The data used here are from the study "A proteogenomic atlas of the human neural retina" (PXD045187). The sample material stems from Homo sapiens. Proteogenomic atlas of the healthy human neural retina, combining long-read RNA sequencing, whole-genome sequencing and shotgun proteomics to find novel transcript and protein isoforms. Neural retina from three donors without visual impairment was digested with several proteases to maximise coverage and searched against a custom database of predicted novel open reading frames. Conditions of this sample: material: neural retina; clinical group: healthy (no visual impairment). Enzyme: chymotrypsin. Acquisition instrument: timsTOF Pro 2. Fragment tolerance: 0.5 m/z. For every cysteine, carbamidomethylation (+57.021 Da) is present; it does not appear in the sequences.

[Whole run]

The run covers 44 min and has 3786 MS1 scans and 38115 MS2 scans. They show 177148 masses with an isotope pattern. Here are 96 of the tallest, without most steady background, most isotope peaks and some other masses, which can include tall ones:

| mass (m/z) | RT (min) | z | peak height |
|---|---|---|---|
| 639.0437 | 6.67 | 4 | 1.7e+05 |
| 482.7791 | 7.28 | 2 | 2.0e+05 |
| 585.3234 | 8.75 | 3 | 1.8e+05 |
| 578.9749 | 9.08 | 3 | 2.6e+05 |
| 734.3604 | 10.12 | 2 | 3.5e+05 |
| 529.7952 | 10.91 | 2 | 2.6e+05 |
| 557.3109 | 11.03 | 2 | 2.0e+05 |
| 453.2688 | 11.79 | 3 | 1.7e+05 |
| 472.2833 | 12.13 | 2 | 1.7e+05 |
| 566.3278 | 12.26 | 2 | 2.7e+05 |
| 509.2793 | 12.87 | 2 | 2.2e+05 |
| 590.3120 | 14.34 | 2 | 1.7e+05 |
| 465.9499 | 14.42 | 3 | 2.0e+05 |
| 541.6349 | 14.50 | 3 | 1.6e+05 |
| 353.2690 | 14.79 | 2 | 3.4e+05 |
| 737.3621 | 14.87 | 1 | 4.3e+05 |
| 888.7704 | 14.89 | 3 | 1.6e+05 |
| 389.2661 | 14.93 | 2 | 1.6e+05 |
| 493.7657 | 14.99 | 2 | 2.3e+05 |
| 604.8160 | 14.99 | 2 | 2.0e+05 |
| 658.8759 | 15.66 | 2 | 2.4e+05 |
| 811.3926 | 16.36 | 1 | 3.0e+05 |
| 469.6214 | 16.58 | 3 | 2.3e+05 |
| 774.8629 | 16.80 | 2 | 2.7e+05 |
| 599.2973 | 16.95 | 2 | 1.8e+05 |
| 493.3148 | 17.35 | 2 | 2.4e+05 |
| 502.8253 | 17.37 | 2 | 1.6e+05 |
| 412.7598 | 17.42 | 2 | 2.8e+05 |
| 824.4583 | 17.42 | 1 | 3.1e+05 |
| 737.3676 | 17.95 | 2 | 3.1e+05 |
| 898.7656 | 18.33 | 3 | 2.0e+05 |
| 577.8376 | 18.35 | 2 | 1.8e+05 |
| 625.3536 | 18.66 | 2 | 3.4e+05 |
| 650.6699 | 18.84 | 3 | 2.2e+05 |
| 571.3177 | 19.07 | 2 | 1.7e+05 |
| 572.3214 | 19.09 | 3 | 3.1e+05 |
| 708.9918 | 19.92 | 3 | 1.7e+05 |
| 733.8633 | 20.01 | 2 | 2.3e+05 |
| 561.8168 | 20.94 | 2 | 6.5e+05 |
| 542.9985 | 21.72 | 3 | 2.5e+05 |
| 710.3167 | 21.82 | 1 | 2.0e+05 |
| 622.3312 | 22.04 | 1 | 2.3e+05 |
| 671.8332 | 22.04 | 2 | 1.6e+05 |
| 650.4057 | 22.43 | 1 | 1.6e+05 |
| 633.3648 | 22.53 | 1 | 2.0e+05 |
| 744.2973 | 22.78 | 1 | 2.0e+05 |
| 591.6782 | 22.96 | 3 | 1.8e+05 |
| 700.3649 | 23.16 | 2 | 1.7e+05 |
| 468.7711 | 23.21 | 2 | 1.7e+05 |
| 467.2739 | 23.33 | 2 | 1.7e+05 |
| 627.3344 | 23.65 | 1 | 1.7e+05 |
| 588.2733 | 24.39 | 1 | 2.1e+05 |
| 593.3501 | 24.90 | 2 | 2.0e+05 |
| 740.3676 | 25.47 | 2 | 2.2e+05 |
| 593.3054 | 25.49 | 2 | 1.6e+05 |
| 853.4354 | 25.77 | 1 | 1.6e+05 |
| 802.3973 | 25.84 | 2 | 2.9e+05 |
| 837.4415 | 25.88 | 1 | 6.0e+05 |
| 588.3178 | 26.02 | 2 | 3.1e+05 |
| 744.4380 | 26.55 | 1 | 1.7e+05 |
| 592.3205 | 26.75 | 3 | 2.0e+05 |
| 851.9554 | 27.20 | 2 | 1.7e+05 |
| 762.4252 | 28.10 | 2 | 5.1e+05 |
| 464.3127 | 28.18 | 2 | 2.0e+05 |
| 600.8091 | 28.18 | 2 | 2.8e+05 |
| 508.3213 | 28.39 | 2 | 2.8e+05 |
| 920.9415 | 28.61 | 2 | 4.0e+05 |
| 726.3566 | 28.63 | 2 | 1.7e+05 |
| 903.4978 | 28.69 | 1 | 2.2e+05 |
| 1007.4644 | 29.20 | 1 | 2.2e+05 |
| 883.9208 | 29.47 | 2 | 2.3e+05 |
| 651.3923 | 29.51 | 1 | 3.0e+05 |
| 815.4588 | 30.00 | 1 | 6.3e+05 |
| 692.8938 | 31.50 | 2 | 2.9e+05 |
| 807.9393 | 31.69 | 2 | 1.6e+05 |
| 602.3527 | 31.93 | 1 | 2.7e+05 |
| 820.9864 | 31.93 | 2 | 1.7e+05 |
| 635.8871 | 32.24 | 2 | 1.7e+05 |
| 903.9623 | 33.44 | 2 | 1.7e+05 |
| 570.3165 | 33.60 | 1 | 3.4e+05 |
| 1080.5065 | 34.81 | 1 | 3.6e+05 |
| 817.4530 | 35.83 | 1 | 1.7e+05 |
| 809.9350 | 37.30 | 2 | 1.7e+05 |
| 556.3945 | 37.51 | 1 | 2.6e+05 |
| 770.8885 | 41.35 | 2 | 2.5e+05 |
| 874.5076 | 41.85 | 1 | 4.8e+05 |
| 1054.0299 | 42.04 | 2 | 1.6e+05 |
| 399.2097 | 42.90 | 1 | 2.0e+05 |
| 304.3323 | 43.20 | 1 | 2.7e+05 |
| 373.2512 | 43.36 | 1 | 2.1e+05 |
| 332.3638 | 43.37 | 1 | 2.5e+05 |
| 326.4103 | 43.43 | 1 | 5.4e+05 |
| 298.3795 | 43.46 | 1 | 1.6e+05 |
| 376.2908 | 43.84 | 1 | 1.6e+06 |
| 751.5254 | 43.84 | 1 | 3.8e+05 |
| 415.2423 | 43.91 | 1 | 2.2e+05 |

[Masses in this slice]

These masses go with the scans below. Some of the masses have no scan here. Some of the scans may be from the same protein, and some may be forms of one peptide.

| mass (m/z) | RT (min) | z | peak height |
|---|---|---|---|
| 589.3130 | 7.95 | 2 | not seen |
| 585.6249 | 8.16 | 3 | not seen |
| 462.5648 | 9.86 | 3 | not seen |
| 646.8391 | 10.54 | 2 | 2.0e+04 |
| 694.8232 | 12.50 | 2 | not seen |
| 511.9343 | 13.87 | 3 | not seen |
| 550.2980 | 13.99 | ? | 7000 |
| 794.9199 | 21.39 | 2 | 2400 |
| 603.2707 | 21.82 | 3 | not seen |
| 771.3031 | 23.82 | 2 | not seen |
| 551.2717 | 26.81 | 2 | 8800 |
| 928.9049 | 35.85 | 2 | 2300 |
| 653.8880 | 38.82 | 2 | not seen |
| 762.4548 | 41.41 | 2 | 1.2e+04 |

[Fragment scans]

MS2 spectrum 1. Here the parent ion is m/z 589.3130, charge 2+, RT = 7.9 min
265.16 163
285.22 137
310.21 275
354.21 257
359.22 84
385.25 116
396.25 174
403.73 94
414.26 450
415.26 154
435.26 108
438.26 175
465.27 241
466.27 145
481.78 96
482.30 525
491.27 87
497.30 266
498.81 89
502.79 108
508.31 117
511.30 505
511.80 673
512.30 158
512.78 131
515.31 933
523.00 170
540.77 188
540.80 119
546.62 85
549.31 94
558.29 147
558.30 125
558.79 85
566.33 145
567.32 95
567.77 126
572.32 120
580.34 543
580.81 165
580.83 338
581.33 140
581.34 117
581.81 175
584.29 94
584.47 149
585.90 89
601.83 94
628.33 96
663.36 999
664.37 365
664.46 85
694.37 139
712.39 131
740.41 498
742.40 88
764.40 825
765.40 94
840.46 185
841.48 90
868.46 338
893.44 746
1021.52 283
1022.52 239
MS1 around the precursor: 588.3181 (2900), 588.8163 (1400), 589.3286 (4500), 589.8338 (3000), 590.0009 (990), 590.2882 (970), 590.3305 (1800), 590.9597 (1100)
Best hit: GVKETPQQKY (99%)
Protein: Dynactin subunit 2 (DCTN2, Q13561)
Peak assignments: {"285.22": "b3", "310.21": "y2", "396.25": "b4-H2O", "414.26": "b4", "415.26": "b4 iso1", "438.26": "y3", "497.30": "b5-H2O", "511.30": "y8²⁺", "515.31": "b5", "549.31": "y4-NH3", "566.33": "y4", "580.34": "precursor-H2O²⁺", "663.36": "y5", "664.37": "y5 iso1", "740.41": "b7", "764.40": "y6", "765.40": "y6 iso1", "868.46": "b8", "893.44": "y7", "1021.52": "y8"}

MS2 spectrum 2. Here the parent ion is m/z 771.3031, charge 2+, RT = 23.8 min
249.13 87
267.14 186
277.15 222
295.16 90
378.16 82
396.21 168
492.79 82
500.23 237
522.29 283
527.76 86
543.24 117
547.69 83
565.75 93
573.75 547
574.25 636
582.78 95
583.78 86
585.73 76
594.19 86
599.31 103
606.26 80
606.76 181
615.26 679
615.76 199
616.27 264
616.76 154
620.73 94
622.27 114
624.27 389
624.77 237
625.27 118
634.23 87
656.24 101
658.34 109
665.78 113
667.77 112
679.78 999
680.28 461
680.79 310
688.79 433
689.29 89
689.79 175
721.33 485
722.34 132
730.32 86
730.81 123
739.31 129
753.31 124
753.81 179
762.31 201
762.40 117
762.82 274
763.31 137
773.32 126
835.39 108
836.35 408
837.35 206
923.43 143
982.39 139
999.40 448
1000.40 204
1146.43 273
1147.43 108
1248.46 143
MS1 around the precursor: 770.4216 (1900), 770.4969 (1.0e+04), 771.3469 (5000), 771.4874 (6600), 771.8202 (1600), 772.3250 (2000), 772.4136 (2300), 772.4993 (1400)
Best hit: EHPEEVDYM[+15.9949]TEF (99%)
Protein: Reticulocalbin-2 (RCN2, Q14257)
Peak assignments: {"249.13": "b2-H2O", "267.14": "b2", "277.15": "y2-H2O", "295.16": "y2", "378.16": "y3-H2O", "396.21": "y3", "543.24": "y4", "573.75": "b9²⁺", "594.19": "a5", "622.27": "b5", "624.27": "b10²⁺", "688.79": "b11²⁺", "721.33": "b6", "722.34": "b6 iso1", "762.31": "precursor-H2O²⁺", "836.35": "b7", "837.35": "b7 iso1", "999.40": "b8", "1000.40": "b8 iso1", "1146.43": "b9", "1147.43": "b9 iso1"}

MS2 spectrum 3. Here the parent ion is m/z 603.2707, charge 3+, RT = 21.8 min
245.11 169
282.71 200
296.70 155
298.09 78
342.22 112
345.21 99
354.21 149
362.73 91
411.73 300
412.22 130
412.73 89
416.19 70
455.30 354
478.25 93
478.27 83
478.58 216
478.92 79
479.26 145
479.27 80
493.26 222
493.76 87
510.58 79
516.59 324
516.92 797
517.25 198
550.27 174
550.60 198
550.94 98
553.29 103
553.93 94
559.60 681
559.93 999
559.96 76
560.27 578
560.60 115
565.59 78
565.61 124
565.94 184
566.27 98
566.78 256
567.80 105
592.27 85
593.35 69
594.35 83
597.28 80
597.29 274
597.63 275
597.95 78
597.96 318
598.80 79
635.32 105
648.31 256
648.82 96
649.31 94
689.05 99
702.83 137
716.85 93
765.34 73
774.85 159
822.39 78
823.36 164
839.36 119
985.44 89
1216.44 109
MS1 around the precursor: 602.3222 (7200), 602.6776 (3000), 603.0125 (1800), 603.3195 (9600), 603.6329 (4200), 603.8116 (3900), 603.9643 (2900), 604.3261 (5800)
Best hit: GRQLHDDYFYHDEL (99%)
Protein: Reticulocalbin-2 (RCN2, Q14257)
Peak assignments: {"296.70": "b5²⁺", "342.22": "b3", "354.21": "b6²⁺", "411.73": "b7²⁺", "455.30": "b4", "493.26": "b8²⁺", "516.92": "b12³⁺", "559.93": "b13³⁺", "566.78": "b9²⁺", "592.27": "b5", "597.63": "precursor-H2O³⁺", "648.31": "b10²⁺", "716.85": "b11²⁺", "765.34": "b12-H2O²⁺", "822.39": "b7", "823.36": "y6", "985.44": "b8", "1216.44": "y9"}

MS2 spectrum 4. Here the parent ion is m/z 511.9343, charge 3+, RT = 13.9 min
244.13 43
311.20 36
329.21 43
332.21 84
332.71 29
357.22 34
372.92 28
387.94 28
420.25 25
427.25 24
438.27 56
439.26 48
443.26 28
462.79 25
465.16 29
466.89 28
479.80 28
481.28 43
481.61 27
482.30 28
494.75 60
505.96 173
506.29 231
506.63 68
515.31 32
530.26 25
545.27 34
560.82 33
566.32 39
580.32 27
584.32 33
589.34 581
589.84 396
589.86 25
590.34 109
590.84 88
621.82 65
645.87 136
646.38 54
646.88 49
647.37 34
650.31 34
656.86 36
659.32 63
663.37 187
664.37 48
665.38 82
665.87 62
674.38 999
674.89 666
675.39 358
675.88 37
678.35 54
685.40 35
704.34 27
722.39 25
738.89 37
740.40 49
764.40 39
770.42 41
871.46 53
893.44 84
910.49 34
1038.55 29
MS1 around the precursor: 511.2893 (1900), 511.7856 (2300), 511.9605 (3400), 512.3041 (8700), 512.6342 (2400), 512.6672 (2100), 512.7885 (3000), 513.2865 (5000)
Against scan 1, this peptide measures about 356.17 Da heavier. Recurring here: that scan's y3, y4, y5, y6 and y7. Moved by the same mass: scan 1's b4 to 770.42 (b8 here), b5 to 871.46 (b9 here).
Best hit: GEGLGVKETPQQKY (99%)
Protein: Dynactin subunit 2 (DCTN2, Q13561)
Peak assignments: {"244.13": "b3", "332.21": "y5²⁺", "357.22": "b4", "438.27": "y3", "506.29": "precursor-H2O³⁺", "560.82": "y9²⁺", "566.32": "y4", "589.34": "y10²⁺", "645.87": "y11²⁺", "663.37": "y5", "664.37": "y5 iso1", "665.38": "y12-H2O²⁺", "674.38": "y12²⁺", "738.89": "y13²⁺", "764.40": "y6", "770.42": "b8", "871.46": "b9", "893.44": "y7"}

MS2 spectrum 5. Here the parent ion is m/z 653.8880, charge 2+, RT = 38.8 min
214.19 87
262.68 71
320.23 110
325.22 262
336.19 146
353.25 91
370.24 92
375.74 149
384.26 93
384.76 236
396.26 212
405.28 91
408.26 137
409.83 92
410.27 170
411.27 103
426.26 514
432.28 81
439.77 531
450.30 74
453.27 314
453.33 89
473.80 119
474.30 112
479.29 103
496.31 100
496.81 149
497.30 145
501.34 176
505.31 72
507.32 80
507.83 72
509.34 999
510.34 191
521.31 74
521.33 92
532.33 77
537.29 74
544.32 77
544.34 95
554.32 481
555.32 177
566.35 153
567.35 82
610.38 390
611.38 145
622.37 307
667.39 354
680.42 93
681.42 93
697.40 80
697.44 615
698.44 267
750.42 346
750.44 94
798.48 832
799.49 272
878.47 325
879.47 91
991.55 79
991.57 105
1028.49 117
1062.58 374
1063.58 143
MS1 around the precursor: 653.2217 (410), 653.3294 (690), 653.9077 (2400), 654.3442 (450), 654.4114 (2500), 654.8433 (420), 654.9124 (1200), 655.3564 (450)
Best hit: ALPAGVTPVQQIL (99%)
Protein: Transcription initiation factor IIA subunit 1 (GTF2A1, P52655)
Peak assignments: {"325.22": "a4", "353.25": "b4", "410.27": "b5", "501.34": "y4", "509.34": "b6", "510.34": "b6 iso1", "610.38": "b7", "611.38": "b7 iso1", "680.42": "y6-NH3", "697.44": "y6", "698.44": "y6 iso1", "798.48": "y7", "799.49": "y7 iso1", "1062.58": "b11", "1063.58": "b11 iso1"}

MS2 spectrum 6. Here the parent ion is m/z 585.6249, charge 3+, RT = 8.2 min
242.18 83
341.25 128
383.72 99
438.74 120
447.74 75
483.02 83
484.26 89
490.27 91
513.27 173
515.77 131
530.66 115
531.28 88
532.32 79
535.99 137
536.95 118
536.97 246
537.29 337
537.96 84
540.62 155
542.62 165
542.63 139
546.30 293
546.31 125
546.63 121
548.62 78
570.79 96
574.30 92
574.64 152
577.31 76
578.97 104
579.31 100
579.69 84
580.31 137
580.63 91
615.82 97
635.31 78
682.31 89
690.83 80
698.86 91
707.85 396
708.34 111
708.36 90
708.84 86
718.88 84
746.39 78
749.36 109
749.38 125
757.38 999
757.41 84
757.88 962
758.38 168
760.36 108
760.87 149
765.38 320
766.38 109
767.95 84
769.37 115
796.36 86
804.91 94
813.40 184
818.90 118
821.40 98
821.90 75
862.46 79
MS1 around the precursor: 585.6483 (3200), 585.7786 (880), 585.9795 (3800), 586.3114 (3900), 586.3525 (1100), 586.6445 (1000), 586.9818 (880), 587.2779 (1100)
Best hit: LQVQQQHQPQQQQH (99%)
Protein: Transcription initiation factor IIA subunit 1 (GTF2A1, P52655)
Peak assignments: {"242.18": "b2", "341.25": "b3", "515.77": "y8²⁺", "707.85": "y11²⁺", "757.38": "y12²⁺", "765.38": "y6", "766.38": "y6 iso1", "821.40": "y13²⁺", "862.46": "b7"}

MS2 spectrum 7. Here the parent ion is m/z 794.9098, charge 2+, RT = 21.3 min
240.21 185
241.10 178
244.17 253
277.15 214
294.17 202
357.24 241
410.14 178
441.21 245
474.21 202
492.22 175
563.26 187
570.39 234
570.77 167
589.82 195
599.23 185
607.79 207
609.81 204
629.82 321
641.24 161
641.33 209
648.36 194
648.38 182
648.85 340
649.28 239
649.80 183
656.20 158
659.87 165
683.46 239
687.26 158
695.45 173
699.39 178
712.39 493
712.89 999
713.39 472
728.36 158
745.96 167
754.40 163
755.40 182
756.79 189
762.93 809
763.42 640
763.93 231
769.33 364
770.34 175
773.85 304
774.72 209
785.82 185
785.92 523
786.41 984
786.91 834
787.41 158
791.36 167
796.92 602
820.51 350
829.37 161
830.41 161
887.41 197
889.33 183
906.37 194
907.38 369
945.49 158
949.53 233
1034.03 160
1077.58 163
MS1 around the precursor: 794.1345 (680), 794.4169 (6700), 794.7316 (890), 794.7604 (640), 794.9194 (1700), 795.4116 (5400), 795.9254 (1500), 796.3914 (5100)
Best hit: VTIKQLHEQAM[+15.9949]QF (99%)
Protein: Dynactin subunit 2 (DCTN2, Q13561)
Peak assignments: {"277.15": "y2-NH3", "294.17": "y2", "441.21": "y3", "570.39": "b5", "683.46": "b6", "712.39": "b12²⁺", "769.33": "y6", "770.34": "y6 iso1", "785.92": "precursor-H2O²⁺", "820.51": "b7", "889.33": "y7-NH3", "906.37": "y7", "949.53": "b8", "1077.58": "b9"}

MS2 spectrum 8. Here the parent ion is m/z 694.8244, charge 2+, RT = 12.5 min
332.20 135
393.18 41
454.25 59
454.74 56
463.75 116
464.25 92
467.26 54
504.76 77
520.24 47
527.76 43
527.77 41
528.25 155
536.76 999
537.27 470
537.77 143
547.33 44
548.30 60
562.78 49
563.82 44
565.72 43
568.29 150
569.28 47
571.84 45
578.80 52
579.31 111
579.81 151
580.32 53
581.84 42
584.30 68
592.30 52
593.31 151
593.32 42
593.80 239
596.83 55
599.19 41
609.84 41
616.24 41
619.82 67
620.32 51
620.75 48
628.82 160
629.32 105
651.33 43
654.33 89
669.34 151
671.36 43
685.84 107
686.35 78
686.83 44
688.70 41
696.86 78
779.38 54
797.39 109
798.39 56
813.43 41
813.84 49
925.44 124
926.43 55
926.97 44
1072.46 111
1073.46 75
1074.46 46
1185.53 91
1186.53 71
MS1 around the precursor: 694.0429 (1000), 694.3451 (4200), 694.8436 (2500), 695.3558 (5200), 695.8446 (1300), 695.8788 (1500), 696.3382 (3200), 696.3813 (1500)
Best hit: THLDTTQQM[+15.9949]IAN (99%)
Protein: Dynactin subunit 2 (DCTN2, Q13561)
Peak assignments: {"464.25": "y4", "467.26": "b4", "536.76": "b9²⁺", "568.29": "b5", "569.28": "b5 iso1", "592.30": "y5", "593.31": "b10²⁺", "628.82": "b11²⁺", "651.33": "b6-H2O", "669.34": "b6", "685.84": "precursor-H2O²⁺", "779.38": "b7-H2O", "797.39": "b7", "798.39": "b7 iso1", "925.44": "b8", "926.43": "b8 iso1", "1072.46": "b9", "1073.46": "b9 iso1", "1185.53": "b10", "1186.53": "b10 iso1"}

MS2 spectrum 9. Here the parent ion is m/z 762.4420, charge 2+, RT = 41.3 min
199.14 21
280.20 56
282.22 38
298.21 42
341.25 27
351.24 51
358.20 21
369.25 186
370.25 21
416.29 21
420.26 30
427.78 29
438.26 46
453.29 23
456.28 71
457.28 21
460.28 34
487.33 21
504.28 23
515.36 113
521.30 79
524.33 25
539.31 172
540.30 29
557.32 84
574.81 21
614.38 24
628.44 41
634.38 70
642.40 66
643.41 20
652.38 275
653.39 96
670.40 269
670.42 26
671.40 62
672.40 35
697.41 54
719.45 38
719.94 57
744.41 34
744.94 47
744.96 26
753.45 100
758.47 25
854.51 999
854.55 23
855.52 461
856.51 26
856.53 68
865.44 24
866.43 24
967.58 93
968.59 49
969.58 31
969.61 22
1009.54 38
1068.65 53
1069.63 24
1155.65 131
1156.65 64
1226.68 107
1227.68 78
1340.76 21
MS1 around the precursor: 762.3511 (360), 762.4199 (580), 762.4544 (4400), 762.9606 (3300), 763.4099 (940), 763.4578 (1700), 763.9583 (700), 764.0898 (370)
Best hit: SPIASTLPELVQRL (99%)
Protein: Dynactin subunit 2 (DCTN2, Q13561)
Peak assignments: {"280.20": "b3-H2O", "298.21": "b3", "341.25": "a4", "351.24": "b4-H2O", "369.25": "b4", "370.25": "b4 iso1", "416.29": "y3", "427.78": "y7²⁺", "438.26": "b5-H2O", "456.28": "b5", "457.28": "b5 iso1", "515.36": "y4", "539.31": "b6-H2O", "557.32": "b6", "628.44": "y5", "642.40": "a7", "652.38": "b7-H2O", "653.39": "b7-H2O iso1", "670.40": "b7", "753.45": "precursor-H2O²⁺", "854.51": "y7", "967.58": "y8", "968.59": "y8 iso1", "1009.54": "b10", "1068.65": "y9", "1069.63": "y9 iso1", "1155.65": "y10", "1156.65": "y10 iso1", "1226.68": "y11", "1227.68": "y11 iso1"}

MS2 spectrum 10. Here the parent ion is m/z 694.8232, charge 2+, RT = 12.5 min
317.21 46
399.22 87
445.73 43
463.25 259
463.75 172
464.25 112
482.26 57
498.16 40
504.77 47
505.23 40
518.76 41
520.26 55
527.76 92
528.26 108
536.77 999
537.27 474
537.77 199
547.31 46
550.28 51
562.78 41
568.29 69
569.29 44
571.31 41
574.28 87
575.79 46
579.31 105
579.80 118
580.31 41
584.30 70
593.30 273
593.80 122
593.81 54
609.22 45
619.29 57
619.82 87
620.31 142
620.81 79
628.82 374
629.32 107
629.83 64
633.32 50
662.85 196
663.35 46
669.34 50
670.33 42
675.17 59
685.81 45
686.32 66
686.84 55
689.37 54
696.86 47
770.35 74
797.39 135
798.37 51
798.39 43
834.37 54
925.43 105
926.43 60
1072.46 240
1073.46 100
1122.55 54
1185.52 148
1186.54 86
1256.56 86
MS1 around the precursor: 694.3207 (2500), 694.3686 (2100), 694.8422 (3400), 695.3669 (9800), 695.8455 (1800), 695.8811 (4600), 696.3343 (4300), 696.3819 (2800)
The same precursor as scan 8 and at about the same time. Recurring here: that scan's b7, b8, b9, b9²⁺, b10, b10²⁺, b11²⁺ and y4.
Best hit: THLDTTQQM[+15.9949]IAN (99%)
Protein: Dynactin subunit 2 (DCTN2, Q13561)
Peak assignments: {"317.21": "y3", "399.22": "b7²⁺", "463.25": "b8²⁺", "464.25": "y4", "536.77": "b9²⁺", "550.28": "b5-H2O", "568.29": "b5", "574.28": "y5-H2O", "593.30": "b10²⁺", "628.82": "b11²⁺", "669.34": "b6", "685.81": "precursor-H2O²⁺", "797.39": "b7", "798.37": "b7 iso1", "925.43": "b8", "926.43": "b8 iso1", "1072.46": "b9", "1073.46": "b9 iso1", "1185.52": "b10", "1186.54": "b10 iso1", "1256.56": "b11"}

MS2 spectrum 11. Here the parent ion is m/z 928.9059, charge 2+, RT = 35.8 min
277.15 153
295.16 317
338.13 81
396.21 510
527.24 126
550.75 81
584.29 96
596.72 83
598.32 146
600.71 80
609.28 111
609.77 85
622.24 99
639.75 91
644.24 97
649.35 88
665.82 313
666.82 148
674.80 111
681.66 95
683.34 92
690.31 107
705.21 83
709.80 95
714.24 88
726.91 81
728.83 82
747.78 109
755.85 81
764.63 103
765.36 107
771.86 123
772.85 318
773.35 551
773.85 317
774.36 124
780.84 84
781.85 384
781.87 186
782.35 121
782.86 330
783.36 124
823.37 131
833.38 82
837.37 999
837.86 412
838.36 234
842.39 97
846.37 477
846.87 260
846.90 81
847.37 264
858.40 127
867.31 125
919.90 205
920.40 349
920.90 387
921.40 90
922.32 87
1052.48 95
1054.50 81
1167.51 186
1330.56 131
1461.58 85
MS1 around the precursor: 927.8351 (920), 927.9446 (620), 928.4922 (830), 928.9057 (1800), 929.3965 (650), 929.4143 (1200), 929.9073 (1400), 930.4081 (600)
Against scan 2, the neutral mass is about 315.21 Da heavier. Recurring here: that scan's y2 and y3. Moved by the same mass, divided by the ion's charge: that scan's b9 to 1461.58 (b12 here), b10²⁺ to 781.85 (b13²⁺ here), b11²⁺ to 846.37 (b14²⁺ here).
Best hit: IAFEHPEEVDYMTEF (99%)
Protein: Reticulocalbin-2 (RCN2, Q14257)
Peak assignments: {"277.15": "y2-H2O", "295.16": "y2", "396.21": "y3", "527.24": "y4", "584.29": "b10²⁺", "598.32": "b5", "665.82": "b11²⁺", "690.31": "y5", "781.85": "b13²⁺", "846.37": "b14²⁺", "919.90": "precursor-H2O²⁺", "1052.48": "b9", "1167.51": "b10", "1330.56": "b11", "1461.58": "b12"}

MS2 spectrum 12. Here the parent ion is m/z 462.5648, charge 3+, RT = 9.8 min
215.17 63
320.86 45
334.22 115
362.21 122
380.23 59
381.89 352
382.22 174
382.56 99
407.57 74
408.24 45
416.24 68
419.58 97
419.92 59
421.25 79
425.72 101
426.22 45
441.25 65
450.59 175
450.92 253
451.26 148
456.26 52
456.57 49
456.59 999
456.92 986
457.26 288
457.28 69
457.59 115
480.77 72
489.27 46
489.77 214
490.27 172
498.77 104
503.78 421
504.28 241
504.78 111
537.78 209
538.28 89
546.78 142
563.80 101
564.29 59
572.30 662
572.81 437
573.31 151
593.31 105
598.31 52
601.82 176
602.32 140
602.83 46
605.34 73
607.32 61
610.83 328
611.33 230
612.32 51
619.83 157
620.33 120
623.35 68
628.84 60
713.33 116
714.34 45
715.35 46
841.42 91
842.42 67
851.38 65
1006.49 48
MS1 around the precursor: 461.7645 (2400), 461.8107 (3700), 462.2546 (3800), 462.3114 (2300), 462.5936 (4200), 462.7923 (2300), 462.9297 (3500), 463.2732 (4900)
Best hit: ELHSRPEQDKF (99%)
Protein: Dynactin subunit 2 (DCTN2, Q13561)
Peak assignments: {"215.17": "a2", "362.21": "b3-H2O", "380.23": "b3", "382.56": "y6²⁺", "451.26": "y7-H2O²⁺", "456.59": "precursor-H2O³⁺", "489.27": "b8²⁺", "503.78": "y8²⁺", "537.78": "b9-H2O²⁺", "546.78": "b9²⁺", "572.30": "y9²⁺", "601.82": "b10-H2O²⁺", "605.34": "b5-H2O", "610.83": "b10²⁺", "619.83": "y10-H2O²⁺", "623.35": "b5", "628.84": "y10²⁺", "1006.49": "y8"}

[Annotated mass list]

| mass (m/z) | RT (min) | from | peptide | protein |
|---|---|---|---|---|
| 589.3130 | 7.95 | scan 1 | GVKETPQQKY | DCTN2 |
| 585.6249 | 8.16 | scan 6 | LQVQQQHQPQQQQH | GTF2A1 |
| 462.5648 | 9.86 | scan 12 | ELHSRPEQDKF | DCTN2 |
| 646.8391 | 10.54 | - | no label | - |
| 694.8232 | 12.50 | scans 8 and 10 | THLDTTQQM[+15.9949]IAN | DCTN2 |
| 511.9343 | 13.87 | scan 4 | GEGLGVKETPQQKY | DCTN2 |
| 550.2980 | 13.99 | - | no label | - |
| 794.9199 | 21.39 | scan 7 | VTIKQLHEQAM[+15.9949]QF | DCTN2 |
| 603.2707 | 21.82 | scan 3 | GRQLHDDYFYHDEL | RCN2 |
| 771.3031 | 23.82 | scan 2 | EHPEEVDYM[+15.9949]TEF | RCN2 |
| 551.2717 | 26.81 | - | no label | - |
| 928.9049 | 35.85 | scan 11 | IAFEHPEEVDYMTEF | RCN2 |
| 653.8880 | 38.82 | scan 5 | ALPAGVTPVQQIL | GTF2A1 |
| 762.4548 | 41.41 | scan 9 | SPIASTLPELVQRL | DCTN2 |

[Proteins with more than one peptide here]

- Scans 1, 4, 7, 8, 9, 10 and 12: 6 peptides of Dynactin subunit 2 (DCTN2, Q13561). These scans cover residues 90-103, 208-218, 320-346 and 351-362 of its 401 residues.
- Scans 2, 3 and 11: 3 peptides of Reticulocalbin-2 (RCN2, Q14257). These scans cover residues 175-189 and 304-317 of its 317 residues.
- Scans 5 and 6: 2 peptides of Transcription initiation factor IIA subunit 1 (GTF2A1, P52655). These scans cover residues 68-81 and 144-156 of its 376 residues.